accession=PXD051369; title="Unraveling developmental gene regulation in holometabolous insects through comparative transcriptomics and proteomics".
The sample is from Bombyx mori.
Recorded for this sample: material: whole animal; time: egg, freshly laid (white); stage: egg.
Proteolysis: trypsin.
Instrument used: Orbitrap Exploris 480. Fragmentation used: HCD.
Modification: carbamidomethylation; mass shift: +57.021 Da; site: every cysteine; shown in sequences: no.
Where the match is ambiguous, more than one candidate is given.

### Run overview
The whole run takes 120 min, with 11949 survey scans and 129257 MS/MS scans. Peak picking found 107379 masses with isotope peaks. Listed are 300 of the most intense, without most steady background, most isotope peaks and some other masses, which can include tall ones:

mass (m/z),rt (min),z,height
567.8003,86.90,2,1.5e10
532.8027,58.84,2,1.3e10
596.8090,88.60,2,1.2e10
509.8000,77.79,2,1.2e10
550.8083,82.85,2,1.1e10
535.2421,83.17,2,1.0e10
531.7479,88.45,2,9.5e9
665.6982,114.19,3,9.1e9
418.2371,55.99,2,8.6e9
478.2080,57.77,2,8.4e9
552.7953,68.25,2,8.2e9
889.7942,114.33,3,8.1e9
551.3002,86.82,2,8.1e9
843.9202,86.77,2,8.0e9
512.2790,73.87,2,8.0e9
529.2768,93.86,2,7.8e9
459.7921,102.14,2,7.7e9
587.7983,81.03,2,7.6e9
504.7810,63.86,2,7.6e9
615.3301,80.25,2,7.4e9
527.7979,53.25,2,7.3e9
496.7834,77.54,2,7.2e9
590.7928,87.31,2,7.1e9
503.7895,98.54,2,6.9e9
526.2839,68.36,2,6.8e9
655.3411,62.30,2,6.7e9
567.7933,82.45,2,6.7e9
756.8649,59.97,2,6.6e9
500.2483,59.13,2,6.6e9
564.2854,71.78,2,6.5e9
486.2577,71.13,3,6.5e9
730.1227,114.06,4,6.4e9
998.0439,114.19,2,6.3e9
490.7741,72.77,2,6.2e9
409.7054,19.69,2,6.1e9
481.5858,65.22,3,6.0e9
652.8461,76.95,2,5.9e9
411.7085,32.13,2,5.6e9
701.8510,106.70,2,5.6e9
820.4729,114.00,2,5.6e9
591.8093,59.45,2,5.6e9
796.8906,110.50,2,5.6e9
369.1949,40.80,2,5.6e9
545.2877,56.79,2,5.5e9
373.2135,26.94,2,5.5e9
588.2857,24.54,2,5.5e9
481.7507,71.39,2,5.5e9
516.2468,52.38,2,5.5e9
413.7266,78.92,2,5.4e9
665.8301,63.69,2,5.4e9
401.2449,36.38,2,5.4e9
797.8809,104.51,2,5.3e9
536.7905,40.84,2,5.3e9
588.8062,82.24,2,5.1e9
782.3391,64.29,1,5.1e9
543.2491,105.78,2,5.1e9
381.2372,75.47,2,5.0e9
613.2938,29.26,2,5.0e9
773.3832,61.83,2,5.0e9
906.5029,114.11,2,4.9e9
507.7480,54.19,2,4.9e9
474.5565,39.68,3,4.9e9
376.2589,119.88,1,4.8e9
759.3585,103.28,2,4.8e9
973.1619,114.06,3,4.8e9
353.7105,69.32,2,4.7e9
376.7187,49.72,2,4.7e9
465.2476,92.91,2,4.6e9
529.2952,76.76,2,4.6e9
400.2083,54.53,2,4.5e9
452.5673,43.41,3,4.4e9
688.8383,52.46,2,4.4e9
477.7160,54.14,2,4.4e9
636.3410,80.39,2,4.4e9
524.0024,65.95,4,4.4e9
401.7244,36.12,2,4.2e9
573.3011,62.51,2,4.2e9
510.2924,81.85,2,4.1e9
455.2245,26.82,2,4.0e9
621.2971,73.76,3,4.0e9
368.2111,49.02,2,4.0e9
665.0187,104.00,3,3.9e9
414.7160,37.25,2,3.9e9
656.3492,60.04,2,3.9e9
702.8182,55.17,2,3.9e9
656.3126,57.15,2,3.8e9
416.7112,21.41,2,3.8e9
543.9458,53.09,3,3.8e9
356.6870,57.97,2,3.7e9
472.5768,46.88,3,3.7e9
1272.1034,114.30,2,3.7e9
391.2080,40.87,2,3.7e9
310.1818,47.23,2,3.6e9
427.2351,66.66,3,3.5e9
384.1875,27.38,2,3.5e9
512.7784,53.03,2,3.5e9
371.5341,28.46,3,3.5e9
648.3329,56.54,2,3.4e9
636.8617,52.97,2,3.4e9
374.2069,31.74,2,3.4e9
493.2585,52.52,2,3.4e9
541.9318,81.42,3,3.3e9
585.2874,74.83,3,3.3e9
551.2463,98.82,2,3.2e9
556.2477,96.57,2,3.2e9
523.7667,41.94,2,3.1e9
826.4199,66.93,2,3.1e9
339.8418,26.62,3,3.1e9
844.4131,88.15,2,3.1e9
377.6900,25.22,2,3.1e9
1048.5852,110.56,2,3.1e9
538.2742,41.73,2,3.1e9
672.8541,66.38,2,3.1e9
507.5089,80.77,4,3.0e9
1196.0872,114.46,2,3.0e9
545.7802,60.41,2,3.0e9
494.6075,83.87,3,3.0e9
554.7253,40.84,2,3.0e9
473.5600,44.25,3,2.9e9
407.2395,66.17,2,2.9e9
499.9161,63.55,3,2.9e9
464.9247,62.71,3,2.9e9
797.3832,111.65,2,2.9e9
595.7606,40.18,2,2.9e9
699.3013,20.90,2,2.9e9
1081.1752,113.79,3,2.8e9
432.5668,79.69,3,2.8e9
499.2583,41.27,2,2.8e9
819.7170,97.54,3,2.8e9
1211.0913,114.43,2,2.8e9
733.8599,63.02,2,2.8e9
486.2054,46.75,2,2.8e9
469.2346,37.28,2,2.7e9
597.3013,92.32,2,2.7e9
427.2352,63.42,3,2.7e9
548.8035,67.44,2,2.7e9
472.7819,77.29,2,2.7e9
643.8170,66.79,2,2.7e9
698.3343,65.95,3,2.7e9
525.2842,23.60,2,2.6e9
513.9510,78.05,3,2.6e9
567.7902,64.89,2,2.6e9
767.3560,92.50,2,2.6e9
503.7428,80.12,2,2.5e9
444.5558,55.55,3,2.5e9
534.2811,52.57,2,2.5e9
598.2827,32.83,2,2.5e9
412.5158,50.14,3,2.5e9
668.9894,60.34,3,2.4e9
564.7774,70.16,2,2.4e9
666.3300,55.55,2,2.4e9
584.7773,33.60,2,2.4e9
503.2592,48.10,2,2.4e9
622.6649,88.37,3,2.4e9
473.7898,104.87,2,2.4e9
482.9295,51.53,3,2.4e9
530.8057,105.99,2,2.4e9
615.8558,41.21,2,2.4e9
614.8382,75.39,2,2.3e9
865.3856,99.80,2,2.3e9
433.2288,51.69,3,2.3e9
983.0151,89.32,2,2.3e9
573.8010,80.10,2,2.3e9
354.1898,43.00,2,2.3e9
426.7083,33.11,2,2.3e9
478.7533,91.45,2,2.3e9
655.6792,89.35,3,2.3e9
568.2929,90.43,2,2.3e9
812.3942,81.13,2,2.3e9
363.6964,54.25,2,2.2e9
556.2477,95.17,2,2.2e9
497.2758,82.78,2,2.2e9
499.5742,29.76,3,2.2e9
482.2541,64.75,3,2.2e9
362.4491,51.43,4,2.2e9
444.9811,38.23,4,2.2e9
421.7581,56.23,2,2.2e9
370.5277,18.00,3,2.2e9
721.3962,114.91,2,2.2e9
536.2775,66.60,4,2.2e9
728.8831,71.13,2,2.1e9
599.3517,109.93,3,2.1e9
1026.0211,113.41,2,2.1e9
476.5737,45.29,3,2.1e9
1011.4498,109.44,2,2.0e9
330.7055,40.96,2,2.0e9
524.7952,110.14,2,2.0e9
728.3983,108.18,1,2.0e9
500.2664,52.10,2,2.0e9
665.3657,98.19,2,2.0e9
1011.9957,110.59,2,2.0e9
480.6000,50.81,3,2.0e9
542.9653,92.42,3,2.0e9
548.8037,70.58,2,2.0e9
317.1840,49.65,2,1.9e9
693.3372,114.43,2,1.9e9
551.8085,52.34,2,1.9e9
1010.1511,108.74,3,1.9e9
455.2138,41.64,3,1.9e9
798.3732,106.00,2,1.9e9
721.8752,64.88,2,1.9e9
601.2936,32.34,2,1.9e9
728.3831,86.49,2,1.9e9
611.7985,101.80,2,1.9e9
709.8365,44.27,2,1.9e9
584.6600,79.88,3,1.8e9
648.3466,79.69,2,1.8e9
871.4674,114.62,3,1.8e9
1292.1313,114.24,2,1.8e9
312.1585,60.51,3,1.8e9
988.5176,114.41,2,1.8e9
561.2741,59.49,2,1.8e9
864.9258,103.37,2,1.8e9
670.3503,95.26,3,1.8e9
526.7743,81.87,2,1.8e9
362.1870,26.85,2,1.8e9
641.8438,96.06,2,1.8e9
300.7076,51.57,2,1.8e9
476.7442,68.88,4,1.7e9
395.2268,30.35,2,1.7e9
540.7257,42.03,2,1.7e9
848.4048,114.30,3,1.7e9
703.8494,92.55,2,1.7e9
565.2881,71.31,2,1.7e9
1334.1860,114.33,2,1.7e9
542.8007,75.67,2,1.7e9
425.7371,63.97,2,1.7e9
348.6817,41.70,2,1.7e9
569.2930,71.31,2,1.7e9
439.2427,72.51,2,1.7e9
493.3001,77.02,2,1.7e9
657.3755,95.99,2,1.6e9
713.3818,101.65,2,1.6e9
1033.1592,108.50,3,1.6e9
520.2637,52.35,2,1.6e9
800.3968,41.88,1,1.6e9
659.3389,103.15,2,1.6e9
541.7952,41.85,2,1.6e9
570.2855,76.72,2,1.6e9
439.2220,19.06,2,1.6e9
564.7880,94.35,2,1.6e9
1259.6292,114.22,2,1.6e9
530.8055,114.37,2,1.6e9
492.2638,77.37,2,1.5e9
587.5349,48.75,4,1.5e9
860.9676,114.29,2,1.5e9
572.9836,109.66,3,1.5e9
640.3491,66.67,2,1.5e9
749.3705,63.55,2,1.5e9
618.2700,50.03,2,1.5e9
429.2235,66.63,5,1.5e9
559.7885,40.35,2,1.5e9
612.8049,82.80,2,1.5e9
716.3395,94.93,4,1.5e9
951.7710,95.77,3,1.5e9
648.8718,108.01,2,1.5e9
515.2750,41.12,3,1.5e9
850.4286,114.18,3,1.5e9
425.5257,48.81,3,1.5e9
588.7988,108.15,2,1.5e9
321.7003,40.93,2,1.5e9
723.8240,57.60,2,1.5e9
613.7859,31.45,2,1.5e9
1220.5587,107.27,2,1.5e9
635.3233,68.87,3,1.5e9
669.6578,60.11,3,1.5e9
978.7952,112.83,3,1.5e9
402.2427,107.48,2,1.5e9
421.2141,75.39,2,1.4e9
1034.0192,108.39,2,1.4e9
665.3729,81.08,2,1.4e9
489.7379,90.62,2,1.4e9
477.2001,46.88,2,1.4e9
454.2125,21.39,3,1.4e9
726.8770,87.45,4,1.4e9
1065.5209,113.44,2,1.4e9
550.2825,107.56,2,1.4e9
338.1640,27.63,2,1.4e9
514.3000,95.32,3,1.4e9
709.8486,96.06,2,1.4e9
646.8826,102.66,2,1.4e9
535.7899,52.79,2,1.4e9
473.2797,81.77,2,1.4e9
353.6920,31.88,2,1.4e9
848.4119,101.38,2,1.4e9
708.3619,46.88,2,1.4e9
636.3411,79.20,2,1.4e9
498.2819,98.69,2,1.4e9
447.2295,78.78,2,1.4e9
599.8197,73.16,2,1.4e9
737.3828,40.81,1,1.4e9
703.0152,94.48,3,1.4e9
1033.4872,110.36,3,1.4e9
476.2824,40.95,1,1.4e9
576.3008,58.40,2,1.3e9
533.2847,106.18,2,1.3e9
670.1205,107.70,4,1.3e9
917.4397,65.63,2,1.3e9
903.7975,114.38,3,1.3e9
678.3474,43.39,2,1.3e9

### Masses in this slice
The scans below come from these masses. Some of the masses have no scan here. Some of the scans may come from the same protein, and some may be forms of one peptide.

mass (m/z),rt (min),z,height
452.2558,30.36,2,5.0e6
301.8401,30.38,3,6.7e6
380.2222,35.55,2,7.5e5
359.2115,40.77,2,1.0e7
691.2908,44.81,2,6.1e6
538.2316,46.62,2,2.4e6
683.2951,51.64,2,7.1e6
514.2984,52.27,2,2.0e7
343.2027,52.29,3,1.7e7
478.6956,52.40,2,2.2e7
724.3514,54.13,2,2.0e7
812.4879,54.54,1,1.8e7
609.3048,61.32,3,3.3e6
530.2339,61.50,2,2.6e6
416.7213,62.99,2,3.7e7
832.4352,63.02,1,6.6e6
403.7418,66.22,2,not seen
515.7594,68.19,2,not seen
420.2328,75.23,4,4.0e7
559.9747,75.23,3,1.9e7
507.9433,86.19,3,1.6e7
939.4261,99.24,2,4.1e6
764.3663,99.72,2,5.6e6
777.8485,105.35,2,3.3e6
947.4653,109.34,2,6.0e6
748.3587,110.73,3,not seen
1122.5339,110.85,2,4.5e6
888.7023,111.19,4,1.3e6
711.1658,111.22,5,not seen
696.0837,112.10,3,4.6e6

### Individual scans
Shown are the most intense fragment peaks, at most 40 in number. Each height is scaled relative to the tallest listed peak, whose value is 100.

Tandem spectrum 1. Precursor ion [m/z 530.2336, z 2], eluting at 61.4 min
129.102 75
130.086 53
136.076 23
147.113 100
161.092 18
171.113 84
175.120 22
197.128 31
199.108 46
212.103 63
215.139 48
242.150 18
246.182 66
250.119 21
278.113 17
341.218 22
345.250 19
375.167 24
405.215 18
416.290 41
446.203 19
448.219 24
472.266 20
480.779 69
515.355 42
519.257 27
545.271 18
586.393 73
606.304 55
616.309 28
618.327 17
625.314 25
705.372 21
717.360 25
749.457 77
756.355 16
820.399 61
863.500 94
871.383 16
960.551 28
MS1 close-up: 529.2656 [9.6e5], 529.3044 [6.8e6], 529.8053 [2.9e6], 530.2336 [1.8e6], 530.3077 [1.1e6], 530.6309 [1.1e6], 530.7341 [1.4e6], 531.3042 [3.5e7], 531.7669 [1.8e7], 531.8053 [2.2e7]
Best hit: TSDMTFMAR
Assignment confidence: 90%
Other possibilities: none
Marked peaks: 161.09: a2, 175.12: y1, 625.31: y5, 756.36: y6, 871.38: y7

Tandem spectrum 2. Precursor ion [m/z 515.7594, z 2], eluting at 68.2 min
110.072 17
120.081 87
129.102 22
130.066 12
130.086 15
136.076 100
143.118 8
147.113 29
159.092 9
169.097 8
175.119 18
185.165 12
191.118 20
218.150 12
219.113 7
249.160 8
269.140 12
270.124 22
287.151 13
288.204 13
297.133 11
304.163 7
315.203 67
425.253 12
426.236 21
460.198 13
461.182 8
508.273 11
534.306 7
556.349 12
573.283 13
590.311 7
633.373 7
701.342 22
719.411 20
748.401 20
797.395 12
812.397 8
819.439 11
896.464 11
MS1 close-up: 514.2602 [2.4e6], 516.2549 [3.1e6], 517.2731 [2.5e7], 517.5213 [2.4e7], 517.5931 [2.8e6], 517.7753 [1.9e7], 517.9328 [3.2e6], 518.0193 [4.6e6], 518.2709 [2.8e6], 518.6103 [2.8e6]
Best hit: FADVM[Oxidation]IYR
Assignment confidence: 80%
Other possibilities: none
Marked peaks: 120.08: imm F, 136.08: imm Y, 175.12: y1, 191.12: a2, 219.11: b2, 534.31: y4-CH4SO, 633.37: y5-CH4SO, 748.40: y6-CH4SO, 812.40: y6, 819.44: y7-CH4SO

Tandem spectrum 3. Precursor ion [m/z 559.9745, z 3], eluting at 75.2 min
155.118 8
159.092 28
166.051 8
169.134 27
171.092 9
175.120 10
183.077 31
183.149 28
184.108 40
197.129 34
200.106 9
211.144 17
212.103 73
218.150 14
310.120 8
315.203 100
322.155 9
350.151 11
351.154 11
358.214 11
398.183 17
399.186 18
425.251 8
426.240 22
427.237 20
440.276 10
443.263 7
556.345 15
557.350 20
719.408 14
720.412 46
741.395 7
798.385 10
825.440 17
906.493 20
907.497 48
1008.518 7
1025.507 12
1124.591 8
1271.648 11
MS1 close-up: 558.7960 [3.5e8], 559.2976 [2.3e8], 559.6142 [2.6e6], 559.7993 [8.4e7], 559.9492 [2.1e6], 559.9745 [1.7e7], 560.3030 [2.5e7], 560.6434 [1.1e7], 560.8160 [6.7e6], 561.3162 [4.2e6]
Best hit: VPPIFVNLNEDHKR
Assignment confidence: 99%
Other possibilities: none
Marked peaks: 169.13: a2, 175.12: y1, 197.13: b2, 440.28: y3, 741.40: y12^2+, 798.39: y6, 1025.51: y8, 1124.59: y9, 1271.65: y10

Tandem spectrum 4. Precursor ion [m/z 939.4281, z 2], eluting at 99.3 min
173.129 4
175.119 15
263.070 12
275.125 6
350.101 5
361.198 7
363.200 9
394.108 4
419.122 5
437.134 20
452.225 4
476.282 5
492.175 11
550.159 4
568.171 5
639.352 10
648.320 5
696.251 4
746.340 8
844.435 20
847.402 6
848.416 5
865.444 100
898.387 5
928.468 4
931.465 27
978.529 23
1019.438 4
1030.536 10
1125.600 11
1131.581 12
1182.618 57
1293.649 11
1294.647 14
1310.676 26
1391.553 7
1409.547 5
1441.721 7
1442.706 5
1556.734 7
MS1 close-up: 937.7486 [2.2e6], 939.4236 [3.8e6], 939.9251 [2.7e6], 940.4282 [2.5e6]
Best hit: SSM[Oxidation]DMQGFIPEYLSTR
Assignment confidence: 99%
Other possibilities: none
Marked peaks: 175.12: y1, 263.07: int(M[Oxidation]D), 350.10: int(SM[Oxidation]D), 363.20: y3, 419.12: b4-H2O, 437.13: b4, 476.28: y4, 550.16: b5-H2O, 568.17: b5, 639.35: y5, 848.42: y7-NH3, 865.44: y7, 978.53: y8, 1125.60: y9, 1182.62: y10, 1293.65: y11-NH3, 1294.65: y11-NH3 isotope, 1310.68: y11, 1441.72: y12, 1556.73: y13

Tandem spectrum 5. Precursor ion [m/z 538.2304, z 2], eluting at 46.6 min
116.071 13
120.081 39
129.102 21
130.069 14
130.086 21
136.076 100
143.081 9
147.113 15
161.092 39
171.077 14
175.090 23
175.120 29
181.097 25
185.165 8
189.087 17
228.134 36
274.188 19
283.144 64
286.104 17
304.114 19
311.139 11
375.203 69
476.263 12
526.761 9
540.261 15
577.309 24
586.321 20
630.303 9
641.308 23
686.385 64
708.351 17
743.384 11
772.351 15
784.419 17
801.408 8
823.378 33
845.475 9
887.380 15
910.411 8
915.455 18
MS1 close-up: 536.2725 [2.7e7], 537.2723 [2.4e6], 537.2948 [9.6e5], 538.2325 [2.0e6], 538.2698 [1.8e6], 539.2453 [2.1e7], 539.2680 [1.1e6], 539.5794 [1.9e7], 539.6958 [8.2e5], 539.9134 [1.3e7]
Against scan 1, the neutral mass is about 15.99 Da heavier. The peaks in common include that scan's y1. Shifted by that mass: that scan's y5 to 641.31, y6 to 772.35, y7 to 887.38.
Best hit: TSDMTFM[Oxidation]AR
Assignment confidence: 99%
Other possibilities: none
Marked peaks: 120.08: imm F, 161.09: a2, 171.08: b2-H2O, 175.12: y1, 189.09: b2, 286.10: b3-H2O, 304.11: b3, 476.26: y4-CH4SO, 540.26: y4, 577.31: y5-CH4SO, 641.31: y5, 708.35: y6-CH4SO, 772.35: y6, 823.38: y7-CH4SO, 887.38: y7, 910.41: y8-CH4SO

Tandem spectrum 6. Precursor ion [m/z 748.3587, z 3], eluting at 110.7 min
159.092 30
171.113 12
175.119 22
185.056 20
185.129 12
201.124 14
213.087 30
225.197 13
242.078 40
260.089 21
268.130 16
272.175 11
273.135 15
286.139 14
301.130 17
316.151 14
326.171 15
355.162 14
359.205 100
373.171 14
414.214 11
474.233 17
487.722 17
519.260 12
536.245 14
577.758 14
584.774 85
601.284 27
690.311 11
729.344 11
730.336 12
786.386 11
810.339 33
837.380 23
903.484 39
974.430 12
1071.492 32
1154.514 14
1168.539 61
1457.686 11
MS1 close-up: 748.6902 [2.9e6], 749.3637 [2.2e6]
Best hit: DSGLNWIAAFPPHFTDDPSR
Assignment confidence: 99%
Other possibilities: none
Marked peaks: 159.09: imm W, 171.11: int(GL), 175.12: y1, 185.06: b2-H2O, 185.13: int(IA), 213.09: int(DP), 242.08: b3-H2O, 260.09: b3, 273.14: int(NW-CO), 301.13: int(NW), 355.16: b4-H2O, 359.21: y3, 373.17: b4, 414.21: int(LNW), 474.23: y4, 487.72: y8^2+, 536.25: y9^2+, 584.77: y10^2+, 690.31: y6, 729.34: y13^2+, 786.39: b7, 837.38: y7, 974.43: y8, 1071.49: y9, 1168.54: y10, 1457.69: y13

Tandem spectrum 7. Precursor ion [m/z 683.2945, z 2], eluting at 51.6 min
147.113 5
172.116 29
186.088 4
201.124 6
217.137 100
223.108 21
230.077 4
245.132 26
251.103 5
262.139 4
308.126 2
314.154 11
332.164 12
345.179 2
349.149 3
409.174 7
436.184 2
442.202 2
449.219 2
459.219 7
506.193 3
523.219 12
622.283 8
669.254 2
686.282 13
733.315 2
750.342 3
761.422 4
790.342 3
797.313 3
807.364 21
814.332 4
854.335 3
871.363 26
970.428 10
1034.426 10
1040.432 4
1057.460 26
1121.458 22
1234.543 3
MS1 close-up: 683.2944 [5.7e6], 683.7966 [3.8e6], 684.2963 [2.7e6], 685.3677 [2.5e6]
Best hit: MLSYGQYNM[Oxidation]DK
Assignment confidence: 99%
Other possibilities: none
Marked peaks: 147.11: y1, 186.09: int(GQ), 201.12: int(LS), 217.14: a2, 223.11: int(SY-CO), 245.13: b2, 251.10: int(SY), 262.14: y2, 308.13: int(SYG), 314.15: b3-H2O, 332.16: b3, 345.18: y3-CH4SO, 349.15: int(YGQ), 409.17: y3, 436.18: y7^2+, 459.22: y4-CH4SO, 506.19: y4-NH3, 523.22: y4, 622.28: y5-CH4SO, 669.25: y5-NH3, 686.28: y5, 750.34: y6-CH4SO, 797.31: y6-NH3, 807.36: y7-CH4SO, 854.34: y7-NH3, 871.36: y7, 970.43: y8-CH4SO, 1034.43: y8, 1057.46: y9-CH4SO, 1121.46: y9, 1234.54: y10

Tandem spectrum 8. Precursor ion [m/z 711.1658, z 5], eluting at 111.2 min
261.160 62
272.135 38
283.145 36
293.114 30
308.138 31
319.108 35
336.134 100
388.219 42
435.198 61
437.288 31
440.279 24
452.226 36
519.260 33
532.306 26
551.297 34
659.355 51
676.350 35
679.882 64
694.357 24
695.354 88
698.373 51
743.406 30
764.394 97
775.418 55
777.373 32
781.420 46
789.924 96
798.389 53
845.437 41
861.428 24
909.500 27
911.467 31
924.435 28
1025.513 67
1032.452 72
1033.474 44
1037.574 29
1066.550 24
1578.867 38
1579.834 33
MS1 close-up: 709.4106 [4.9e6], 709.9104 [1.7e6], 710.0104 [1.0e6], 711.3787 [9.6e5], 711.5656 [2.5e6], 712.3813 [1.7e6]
Compared with scan 3, the neutral mass is about 1873.89 Da heavier. Recurring here: scan 3's y3, y6 and y8.
Best hit: TVSACLSAFLFYEQEKVPPIFVNLNEDHKR
Assignment confidence: 60%
Other possibilities: none
Marked peaks: 440.28: y3, 781.42: y13-NH3^2+, 789.92: y13^2+, 798.39: y6, 911.47: y7, 1025.51: y8, 1578.87: y13

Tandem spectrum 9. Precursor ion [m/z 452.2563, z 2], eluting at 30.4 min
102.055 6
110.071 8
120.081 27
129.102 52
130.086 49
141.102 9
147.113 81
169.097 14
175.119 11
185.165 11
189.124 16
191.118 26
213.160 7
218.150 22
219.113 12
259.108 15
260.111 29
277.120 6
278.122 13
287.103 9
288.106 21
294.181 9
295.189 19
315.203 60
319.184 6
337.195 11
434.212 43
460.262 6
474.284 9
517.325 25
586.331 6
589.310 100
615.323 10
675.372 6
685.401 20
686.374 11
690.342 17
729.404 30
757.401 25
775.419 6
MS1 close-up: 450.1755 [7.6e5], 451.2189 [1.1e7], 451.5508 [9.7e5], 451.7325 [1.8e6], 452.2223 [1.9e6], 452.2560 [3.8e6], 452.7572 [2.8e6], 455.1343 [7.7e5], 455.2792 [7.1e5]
Best hit: AFVRDPAK
Assignment confidence: 99%
Other possibilities: none
Marked peaks: 120.08: imm F, 129.10: y1-H2O, 130.09: y1-NH3, 141.10: int(PA-CO), 147.11: y1, 169.10: int(PA), 191.12: a2, 218.15: y2, 219.11: b2, 315.20: y3, 474.28: b4, 586.33: y5, 589.31: b5, 685.40: y6, 729.40: a7, 757.40: b7

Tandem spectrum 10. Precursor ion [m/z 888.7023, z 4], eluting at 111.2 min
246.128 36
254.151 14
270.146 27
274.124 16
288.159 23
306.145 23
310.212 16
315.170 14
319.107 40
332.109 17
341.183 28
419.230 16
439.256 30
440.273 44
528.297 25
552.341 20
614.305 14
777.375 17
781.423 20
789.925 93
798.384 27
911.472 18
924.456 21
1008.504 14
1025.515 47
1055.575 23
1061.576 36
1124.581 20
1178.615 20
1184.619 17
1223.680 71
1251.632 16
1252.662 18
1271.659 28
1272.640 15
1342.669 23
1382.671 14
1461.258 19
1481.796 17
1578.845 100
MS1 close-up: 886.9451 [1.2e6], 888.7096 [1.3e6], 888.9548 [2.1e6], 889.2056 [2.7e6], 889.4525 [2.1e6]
Relative to scan 3, the neutral mass is about 1873.88 Da heavier. Shared peaks include that scan's y3, y6, y8, y9 and y10.
Best hit: TVSACLSAFLFYEQEKVPPIFVNLNEDHKR
Assignment confidence: 90%
Other possibilities: none
Marked peaks: 246.13: int(CL-CO), 270.15: b3-H2O, 274.12: int(CL), 288.16: b3, 306.15: int(SAF), 319.11: int(SAC), 341.18: b4-H2O, 419.23: int(LSAF), 440.27: y3, 614.31: b6-H2O, 781.42: y13-NH3^2+, 789.93: y13^2+, 798.38: y6, 911.47: y7, 1008.50: y8-NH3, 1025.52: y8, 1124.58: y9, 1251.63: y20^2+, 1271.66: y10, 1342.67: b12-H2O, 1481.80: y12, 1578.85: y13

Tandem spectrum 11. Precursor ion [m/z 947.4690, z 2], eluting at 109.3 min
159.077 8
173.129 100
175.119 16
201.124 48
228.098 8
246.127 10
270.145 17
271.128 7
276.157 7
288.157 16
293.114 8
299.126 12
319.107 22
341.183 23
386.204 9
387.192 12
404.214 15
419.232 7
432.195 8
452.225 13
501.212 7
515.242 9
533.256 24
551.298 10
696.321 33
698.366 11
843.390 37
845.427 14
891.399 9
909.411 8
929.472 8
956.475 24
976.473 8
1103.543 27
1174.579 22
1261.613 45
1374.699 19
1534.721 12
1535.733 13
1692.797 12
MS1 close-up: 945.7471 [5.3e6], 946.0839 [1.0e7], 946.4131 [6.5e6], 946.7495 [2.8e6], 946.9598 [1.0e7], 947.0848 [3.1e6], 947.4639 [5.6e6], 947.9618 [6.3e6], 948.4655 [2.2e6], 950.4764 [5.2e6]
Best hit: TVSACLSAFLFYEQEK isolated at M+1
Assignment confidence: 90%
Other possibilities: none
Marked peaks: 159.08: int(SA), 173.13: a2, 201.12: b2, 270.15: b3-H2O, 276.16: y2, 288.16: b3, 293.11: int(YE), 319.11: int(SAC), 341.18: b4-H2O, 386.20: y3-H2O, 387.19: y3-NH3, 404.21: y3, 419.23: int(LSAF), 432.20: int(SACL), 501.21: b5-H2O, 515.24: y4-H2O, 533.26: y4, 696.32: y5, 843.39: y6, 956.48: y7, 1103.54: y8, 1174.58: y9, 1261.61: y10, 1374.70: y11, 1534.72: y12, 1535.73: y12 isotope, 1692.80: y14

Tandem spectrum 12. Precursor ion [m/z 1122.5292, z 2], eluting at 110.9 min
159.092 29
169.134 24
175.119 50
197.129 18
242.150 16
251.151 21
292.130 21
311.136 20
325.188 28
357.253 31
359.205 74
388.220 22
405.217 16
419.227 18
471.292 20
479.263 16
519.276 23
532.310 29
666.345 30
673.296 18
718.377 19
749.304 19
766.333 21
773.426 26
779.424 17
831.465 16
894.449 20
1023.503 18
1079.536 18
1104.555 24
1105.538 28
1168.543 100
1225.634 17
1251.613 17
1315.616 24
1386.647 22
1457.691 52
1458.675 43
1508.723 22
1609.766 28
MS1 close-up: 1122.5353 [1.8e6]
Best hit: DSGLNWIAAFPPHFTDDPSR isolated at M+1
Assignment confidence: 90%
Other possibilities: none
Marked peaks: 159.09: imm W, 175.12: y1, 359.21: y3, 673.30: b6, 1168.54: y10, 1251.61: b12-H2O, 1315.62: y11, 1386.65: y12, 1457.69: y13

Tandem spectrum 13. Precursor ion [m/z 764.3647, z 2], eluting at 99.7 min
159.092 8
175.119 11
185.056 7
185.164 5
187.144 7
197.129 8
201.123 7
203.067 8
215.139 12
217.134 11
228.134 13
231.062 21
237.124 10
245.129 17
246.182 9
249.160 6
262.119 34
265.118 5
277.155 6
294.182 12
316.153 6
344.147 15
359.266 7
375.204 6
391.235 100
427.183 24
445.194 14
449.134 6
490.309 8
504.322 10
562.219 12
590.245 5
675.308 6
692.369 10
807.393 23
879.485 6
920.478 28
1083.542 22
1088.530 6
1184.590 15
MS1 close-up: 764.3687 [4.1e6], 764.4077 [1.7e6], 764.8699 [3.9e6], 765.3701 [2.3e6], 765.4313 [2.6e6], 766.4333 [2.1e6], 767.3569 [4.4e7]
Best hit: DDLTYLDSDMLVK
Assignment confidence: 99%
Other possibilities: none
Marked peaks: 203.07: a2, 231.06: b2, 246.18: y2, 316.15: a3, 344.15: b3, 359.27: y3, 427.18: b4-H2O, 445.19: b4, 449.13: int(DSDM), 490.31: y4, 590.25: b5-H2O, 692.37: y6, 807.39: y7, 920.48: y8, 1083.54: y9, 1184.59: y10

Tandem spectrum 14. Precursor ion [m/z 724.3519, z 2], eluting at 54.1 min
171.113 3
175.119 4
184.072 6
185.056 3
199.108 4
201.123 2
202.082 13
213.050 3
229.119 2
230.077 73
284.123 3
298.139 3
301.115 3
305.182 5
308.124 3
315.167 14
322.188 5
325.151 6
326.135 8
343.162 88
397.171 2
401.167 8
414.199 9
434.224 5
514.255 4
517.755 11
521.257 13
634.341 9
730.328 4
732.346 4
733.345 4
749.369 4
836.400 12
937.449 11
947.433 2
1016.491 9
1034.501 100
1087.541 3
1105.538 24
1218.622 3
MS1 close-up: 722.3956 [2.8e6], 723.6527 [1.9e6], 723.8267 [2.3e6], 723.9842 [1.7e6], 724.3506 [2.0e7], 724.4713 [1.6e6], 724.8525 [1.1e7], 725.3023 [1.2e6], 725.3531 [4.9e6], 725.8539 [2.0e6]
Best hit: NDLAPTSDLSEGTK
Assignment confidence: 99%
Other possibilities: none
Marked peaks: 171.11: int(PT-CO), 199.11: int(PT), 201.12: int(LS), 202.08: a2, 213.05: b2-NH3, 229.12: int(DL), 230.08: b2, 305.18: y3, 315.17: a3, 325.15: b3-H2O, 326.14: b3-NH3, 343.16: b3, 397.17: b4-NH3, 401.17: int(PTSD), 414.20: b4, 434.22: y4, 514.26: int(PTSDL), 517.76: y10^2+, 521.26: y5, 634.34: y6, 732.35: y7-NH3, 749.37: y7, 836.40: y8, 937.45: y9, 1016.49: y10-H2O, 1034.50: y10, 1105.54: y11, 1218.62: y12

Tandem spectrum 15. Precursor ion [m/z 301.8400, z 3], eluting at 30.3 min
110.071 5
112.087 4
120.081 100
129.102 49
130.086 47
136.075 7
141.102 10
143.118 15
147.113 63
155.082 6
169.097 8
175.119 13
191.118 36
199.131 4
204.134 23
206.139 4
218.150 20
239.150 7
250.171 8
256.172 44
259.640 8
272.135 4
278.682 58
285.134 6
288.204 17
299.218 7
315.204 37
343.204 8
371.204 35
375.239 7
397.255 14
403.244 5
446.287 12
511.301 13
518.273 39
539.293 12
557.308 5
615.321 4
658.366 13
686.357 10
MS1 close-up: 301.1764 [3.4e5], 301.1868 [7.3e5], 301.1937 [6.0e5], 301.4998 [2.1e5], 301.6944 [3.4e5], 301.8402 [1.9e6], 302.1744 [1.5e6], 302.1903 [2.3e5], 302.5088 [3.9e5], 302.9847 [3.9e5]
The same neutral mass as scan 9, at another charge and at about the same time. Recurring here: scan 9's y1, y2 and y3.
Best hit: AFVRDPAK
Assignment confidence: 99%
Other possibilities: none
Marked peaks: 112.09: imm R-NH3, 120.08: imm F, 129.10: y1-H2O, 130.09: y1-NH3, 141.10: int(PA-CO), 147.11: y1, 169.10: int(PA), 191.12: a2, 218.15: y2, 272.14: int(RD), 315.20: y3, 343.20: y6^2+, 371.20: int(VRD), 403.24: int(FVR), 518.27: int(FVRD), 658.37: a6, 686.36: b6

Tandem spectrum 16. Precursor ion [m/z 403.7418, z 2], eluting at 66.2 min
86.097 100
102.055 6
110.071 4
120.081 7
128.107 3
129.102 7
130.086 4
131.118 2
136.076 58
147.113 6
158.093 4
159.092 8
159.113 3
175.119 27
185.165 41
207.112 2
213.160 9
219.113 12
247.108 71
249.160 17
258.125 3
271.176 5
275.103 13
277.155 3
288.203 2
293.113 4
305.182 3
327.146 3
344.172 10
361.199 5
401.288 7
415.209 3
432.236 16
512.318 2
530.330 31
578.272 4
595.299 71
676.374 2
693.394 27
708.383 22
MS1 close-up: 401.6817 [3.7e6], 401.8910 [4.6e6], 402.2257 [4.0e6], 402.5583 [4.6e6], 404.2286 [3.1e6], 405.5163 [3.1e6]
Best hit: LQFLTGK
Assignment confidence: 30%
Other possibilities: LYGLVNK 15%
The fragments do not clearly separate these candidates.
Marked peaks (top candidate): 86.10: imm L/I, 120.08: imm F, 129.10: y1-H2O, 130.09: y1-NH3, 147.11: y1, 305.18: y3, 676.37: y6-NH3, 693.39: y6

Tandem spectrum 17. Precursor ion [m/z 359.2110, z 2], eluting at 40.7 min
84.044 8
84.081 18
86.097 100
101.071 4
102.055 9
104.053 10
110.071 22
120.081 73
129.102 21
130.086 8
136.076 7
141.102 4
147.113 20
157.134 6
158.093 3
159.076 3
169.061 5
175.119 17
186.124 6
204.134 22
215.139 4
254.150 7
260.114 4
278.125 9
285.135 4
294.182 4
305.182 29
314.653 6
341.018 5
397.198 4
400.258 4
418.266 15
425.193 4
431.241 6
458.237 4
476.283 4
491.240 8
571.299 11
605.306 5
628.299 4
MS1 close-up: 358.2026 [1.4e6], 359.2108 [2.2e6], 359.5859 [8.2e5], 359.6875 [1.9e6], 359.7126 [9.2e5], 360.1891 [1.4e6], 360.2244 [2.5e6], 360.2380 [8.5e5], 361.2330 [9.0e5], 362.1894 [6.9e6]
Best hit: EGILTGK
Assignment confidence: 80%
Other possibilities: none
Marked peaks: 84.04: imm E-H2O, 84.08: imm K-NH3, 86.10: imm L/I, 102.06: a1, 129.10: y1-H2O, 130.09: y1-NH3, 147.11: y1, 159.08: a2, 169.06: b2-H2O, 186.12: y2-H2O, 204.13: y2, 215.14: int(LT), 305.18: y3, 400.26: y4-H2O, 418.27: y4

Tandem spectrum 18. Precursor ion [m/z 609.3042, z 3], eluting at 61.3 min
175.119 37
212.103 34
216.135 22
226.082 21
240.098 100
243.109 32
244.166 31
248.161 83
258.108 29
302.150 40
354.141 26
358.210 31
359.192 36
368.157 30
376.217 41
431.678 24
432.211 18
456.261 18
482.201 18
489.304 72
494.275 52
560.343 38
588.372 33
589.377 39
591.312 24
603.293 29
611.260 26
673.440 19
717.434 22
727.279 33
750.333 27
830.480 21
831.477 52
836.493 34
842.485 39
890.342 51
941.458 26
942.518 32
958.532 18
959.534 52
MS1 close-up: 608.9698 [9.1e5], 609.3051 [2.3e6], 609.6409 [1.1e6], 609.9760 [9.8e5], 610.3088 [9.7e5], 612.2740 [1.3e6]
Best hit: RGEIM[Oxidation]M[Oxidation]YANQQLLAR
Assignment confidence: 65%
Other possibilities: SSDHWNYVYITSKPK isolated at M+1 10%
The fragments do not clearly separate these candidates.
Marked peaks (top candidate): 175.12: y1, 302.15: b5^2+, 456.26: b4, 603.29: b5, 750.33: b6, 842.49: y7

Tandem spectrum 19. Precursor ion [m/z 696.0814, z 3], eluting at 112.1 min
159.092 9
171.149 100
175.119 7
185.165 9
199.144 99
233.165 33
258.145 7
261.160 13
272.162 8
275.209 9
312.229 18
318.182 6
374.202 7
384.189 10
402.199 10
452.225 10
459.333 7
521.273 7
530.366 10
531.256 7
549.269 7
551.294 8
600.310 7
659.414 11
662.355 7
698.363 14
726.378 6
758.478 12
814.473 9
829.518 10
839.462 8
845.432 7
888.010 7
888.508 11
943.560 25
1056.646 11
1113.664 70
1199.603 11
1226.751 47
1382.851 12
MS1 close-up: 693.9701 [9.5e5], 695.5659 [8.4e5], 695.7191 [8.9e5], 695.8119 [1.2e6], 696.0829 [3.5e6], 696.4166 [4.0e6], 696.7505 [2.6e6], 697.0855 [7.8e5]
Best hit: VVIFGSTGVIGLNAVEAALKK
Assignment confidence: 99%
Other possibilities: none
Marked peaks: 171.15: a2, 199.14: b2, 233.17: int(IF-CO), 258.15: int(TGV), 261.16: int(IF), 275.21: y2, 312.23: b3, 318.18: int(IFG), 459.33: y4, 530.37: y5, 659.41: y6, 758.48: y7, 814.47: y17^2+, 829.52: y8, 888.01: y18^2+, 888.51: y18^2+ isotope, 943.56: y9, 1056.65: y10, 1113.66: y11, 1226.75: y12, 1382.85: y14

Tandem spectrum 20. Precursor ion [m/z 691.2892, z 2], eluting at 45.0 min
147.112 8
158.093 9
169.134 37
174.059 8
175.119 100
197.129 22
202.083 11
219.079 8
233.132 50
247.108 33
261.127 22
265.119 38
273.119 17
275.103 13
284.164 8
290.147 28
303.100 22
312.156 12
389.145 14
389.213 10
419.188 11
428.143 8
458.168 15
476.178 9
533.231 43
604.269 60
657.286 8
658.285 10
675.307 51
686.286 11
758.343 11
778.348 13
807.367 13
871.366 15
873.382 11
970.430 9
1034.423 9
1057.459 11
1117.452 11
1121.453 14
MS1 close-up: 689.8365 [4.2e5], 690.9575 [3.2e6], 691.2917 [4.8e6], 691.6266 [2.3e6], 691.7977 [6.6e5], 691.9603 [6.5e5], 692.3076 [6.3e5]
Against scan 7, this peptide measures about 15.99 Da heavier. Recurring here: scan 7's y1, y5, y7, y8 and y9. Shifted by that mass: scan 7's b2 to 261.13.
Best hit: M[Oxidation]LSYGQYNM[Oxidation]DK
Assignment confidence: 99%
Other possibilities: none
Marked peaks: 147.11: y1, 197.13: b2-CH4SO, 233.13: a2, 261.13: b2, 686.29: y5, 807.37: y7-CH4SO, 871.37: y7, 970.43: y8-CH4SO, 1034.42: y8, 1057.46: y9-CH4SO, 1121.45: y9

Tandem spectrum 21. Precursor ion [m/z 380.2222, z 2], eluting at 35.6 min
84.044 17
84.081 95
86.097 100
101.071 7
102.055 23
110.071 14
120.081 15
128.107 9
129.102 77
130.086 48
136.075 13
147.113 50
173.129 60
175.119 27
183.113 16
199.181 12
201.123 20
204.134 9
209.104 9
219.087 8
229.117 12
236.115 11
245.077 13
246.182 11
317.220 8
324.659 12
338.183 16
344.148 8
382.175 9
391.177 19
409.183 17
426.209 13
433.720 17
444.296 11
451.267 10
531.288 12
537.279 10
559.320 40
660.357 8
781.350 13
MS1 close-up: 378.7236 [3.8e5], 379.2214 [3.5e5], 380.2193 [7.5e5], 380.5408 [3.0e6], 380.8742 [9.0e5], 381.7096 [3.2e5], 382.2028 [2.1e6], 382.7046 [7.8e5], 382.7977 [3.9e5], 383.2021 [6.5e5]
Best hit: TVDAVVR
Assignment confidence: 90%
Other possibilities: none
Marked peaks: 173.13: a2, 175.12: y1, 183.11: b2-H2O, 201.12: b2, 444.30: y4, 559.32: y5

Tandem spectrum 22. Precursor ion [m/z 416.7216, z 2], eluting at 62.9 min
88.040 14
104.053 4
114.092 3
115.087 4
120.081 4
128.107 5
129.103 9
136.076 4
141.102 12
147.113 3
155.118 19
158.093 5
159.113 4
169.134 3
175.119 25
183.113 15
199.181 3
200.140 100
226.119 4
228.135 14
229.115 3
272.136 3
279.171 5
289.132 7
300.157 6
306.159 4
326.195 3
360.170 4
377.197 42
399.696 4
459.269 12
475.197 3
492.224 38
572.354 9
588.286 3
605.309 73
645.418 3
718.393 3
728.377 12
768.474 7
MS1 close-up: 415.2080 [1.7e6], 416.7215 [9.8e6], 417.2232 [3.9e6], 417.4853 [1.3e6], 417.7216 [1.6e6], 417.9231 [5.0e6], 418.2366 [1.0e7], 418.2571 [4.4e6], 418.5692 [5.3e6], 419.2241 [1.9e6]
Best hit: NIIDAMR
Assignment confidence: 99%
Other possibilities: none
Marked peaks: 88.04: imm D, 104.05: imm M, 158.09: y1-NH3, 175.12: y1, 200.14: a2, 228.14: b2, 289.13: y2-NH3, 300.16: int(IDA), 306.16: y2, 360.17: y3-NH3, 377.20: y3, 475.20: y4-NH3, 492.22: y4, 588.29: y5-NH3, 605.31: y5, 718.39: y6

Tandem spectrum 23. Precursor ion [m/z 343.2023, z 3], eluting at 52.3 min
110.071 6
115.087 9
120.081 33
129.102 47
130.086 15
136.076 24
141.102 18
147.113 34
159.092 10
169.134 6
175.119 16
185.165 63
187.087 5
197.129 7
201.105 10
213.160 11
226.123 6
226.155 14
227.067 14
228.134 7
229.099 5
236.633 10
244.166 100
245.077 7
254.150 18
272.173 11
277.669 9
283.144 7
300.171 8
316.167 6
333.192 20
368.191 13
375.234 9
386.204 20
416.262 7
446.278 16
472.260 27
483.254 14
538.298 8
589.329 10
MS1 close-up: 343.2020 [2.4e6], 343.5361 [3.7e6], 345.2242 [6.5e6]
Best hit: AAKDPVLWK
Assignment confidence: 99%
Other possibilities: none
Marked peaks: 115.09: a2, 129.10: y1-H2O, 130.09: y1-NH3, 147.11: y1, 159.09: imm W, 254.15: b3-NH3, 316.17: y2-NH3, 333.19: y2, 368.19: b4-H2O, 386.20: b4, 446.28: y3, 483.25: b5

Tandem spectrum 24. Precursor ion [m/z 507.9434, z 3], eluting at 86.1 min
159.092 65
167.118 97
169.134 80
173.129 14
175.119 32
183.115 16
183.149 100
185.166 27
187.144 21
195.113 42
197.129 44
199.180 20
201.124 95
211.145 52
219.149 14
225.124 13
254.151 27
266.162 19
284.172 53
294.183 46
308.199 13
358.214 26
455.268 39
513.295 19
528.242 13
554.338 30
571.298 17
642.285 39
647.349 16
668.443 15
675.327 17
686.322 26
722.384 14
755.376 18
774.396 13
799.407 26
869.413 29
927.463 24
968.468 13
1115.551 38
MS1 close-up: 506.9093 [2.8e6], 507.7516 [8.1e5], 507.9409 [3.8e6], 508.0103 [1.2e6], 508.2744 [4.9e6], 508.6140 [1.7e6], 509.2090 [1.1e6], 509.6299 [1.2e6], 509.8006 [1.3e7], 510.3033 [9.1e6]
Relative to scan 3, this peptide measures about 156.09 Da lighter. The peaks in common include scan 3's b2. Moved by the same mass: scan 3's y6 to 642.29 (y5 here), y8 to 869.41 (y7 here), y10 to 1115.55 (y9 here).
Best hit: VPPIFVNLNEDHK
Assignment confidence: 90%
Other possibilities: none
Marked peaks: 169.13: a2, 197.13: b2, 266.16: y2-H2O, 284.17: y2, 294.18: b3, 308.20: int(PPI), 358.21: int(PIF), 455.27: int(PPIF), 528.24: y4, 554.34: b5, 642.29: y5, 755.38: y6, 869.41: y7, 968.47: y8, 1115.55: y9

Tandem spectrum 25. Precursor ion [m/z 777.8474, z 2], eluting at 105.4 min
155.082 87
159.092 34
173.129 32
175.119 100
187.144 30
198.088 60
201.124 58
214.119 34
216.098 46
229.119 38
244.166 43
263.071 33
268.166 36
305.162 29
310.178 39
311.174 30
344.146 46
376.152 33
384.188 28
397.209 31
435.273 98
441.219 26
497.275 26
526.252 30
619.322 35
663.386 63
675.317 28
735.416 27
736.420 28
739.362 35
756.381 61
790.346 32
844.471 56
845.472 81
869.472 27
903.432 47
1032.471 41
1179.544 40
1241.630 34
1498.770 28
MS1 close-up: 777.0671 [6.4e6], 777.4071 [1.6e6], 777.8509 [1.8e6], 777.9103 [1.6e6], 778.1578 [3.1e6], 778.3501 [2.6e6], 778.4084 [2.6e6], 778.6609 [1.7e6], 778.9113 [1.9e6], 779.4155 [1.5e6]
Best hit: LDM[Oxidation]FELDSFMYK
Assignment confidence: 99%
Other possibilities: none
Marked peaks: 201.12: a2, 229.12: b2, 310.18: y2, 376.15: b3, 441.22: y3, 675.32: y5, 790.35: y6, 903.43: y7, 1032.47: y8, 1179.54: y9

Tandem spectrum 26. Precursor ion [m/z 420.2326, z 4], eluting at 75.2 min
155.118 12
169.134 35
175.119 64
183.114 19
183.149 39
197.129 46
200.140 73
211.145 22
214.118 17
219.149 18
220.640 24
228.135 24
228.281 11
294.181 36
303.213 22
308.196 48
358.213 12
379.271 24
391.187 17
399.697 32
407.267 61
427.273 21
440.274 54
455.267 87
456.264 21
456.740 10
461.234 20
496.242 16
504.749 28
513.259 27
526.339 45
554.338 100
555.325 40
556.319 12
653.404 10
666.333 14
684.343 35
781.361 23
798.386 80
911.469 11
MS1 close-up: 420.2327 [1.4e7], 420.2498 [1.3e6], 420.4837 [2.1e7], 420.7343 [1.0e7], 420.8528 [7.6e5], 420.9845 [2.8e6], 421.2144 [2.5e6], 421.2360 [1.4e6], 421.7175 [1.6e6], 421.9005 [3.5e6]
The same neutral mass as scan 3, at another charge and at about the same time. Recurring here: that scan's b2, y1, y3 and y6.
Best hit: VPPIFVNLNEDHKR
Assignment confidence: 98%
Other possibilities: none
Marked peaks: 169.13: a2, 175.12: y1, 183.15: int(PI-CO), 197.13: b2, 200.14: int(NL-CO), 211.15: int(PI), 214.12: int(VN), 220.64: y3^2+, 228.14: int(NL), 294.18: b3, 303.21: y2, 308.20: int(PPI), 358.21: int(PIF), 379.27: a4, 391.19: y6-NH3^2+, 399.70: y6^2+, 407.27: b4, 440.27: y3, 455.27: int(PPIF), 504.75: y8-NH3^2+, 513.26: y8^2+, 526.34: a5, 554.34: b5, 653.40: b6, 666.33: y5-H2O, 684.34: y5, 781.36: y6-NH3, 798.39: y6, 911.47: y7

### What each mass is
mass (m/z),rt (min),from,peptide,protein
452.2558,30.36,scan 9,AFVRDPAK,NAD(P)-binding domain-containing protein (A0A8R2R8H8)
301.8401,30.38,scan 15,AFVRDPAK,NAD(P)-binding domain-containing protein (A0A8R2R8H8)
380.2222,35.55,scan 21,TVDAVVR,SP1
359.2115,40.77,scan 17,EGILTGK (uncertain),"SP1, if the peptide is right"
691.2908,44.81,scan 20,M[Oxidation]LSYGQYNM[Oxidation]DK,SP1
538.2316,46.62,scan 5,TSDMTFM[Oxidation]AR,SP1
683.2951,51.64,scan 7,MLSYGQYNM[Oxidation]DK,SP1
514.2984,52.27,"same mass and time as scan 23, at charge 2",AAKDPVLWK,SP1
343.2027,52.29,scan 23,AAKDPVLWK,SP1
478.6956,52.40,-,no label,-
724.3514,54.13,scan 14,NDLAPTSDLSEGTK,NAD(P)-binding domain-containing protein (A0A8R2R8H8)
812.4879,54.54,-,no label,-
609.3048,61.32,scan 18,RGEIM[Oxidation]M[Oxidation]YANQQLLAR (uncertain),"SP1, if the peptide is right"
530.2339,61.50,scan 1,TSDMTFMAR,SP1
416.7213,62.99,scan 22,NIIDAMR,NAD(P)-binding domain-containing protein (A0A8R2R8H8)
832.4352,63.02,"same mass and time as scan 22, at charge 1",NIIDAMR,NAD(P)-binding domain-containing protein (A0A8R2R8H8)
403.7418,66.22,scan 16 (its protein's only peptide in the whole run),LQFLTGK (only a guess),"Calcium signal-modulating cyclophilin ligand (A0A8R2AME6), if the peptide is right (rests on one peptide)"
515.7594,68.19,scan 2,FADVM[Oxidation]IYR (uncertain),"SP1, if the peptide is right"
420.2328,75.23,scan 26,VPPIFVNLNEDHKR,NAD(P)-binding domain-containing protein (A0A8R2R8H8)
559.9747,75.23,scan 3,VPPIFVNLNEDHKR,NAD(P)-binding domain-containing protein (A0A8R2R8H8)
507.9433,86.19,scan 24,VPPIFVNLNEDHK,NAD(P)-binding domain-containing protein (A0A8R2R8H8)
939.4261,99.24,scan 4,SSM[Oxidation]DMQGFIPEYLSTR,SP1
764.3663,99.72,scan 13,DDLTYLDSDMLVK,SP1
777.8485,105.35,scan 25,LDM[Oxidation]FELDSFMYK,SP1
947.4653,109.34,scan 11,TVSACLSAFLFYEQEK isolated at M+1,NAD(P)-binding domain-containing protein (A0A8R2R8H8)
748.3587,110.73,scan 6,DSGLNWIAAFPPHFTDDPSR,NAD(P)-binding domain-containing protein (A0A8R2R8H8)
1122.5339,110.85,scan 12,DSGLNWIAAFPPHFTDDPSR isolated at M+1,NAD(P)-binding domain-containing protein (A0A8R2R8H8)
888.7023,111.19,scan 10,TVSACLSAFLFYEQEKVPPIFVNLNEDHKR,NAD(P)-binding domain-containing protein (A0A8R2R8H8)
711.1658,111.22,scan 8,TVSACLSAFLFYEQEKVPPIFVNLNEDHKR (uncertain),"NAD(P)-binding domain-containing protein (A0A8R2R8H8), if the peptide is right"
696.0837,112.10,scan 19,VVIFGSTGVIGLNAVEAALKK,NAD(P)-binding domain-containing protein (A0A8R2R8H8)

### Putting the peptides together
- Scans 1, 4, 5, 7, 13, 20, 21, 23 and 25: 7 peptides of Sex-specific storage-protein 1 (SP1, P09179). These scans cover residues 190-198, 399-409, 496-504, 524-530, 551-562, 573-588 and 721-733 of its 747 residues. Scans 2, 17 and 18 may belong here too.
- Scans 3, 6, 9, 10, 11, 12, 14, 15, 19, 22, 24 and 26: 9 peptides of NAD(P)-binding domain-containing protein (A0A8R2R8H8). These scans cover residues 4-24, 30-37, 77-97, 103-132 and 139-158 of its 205 residues. Scan 8 may belong here too.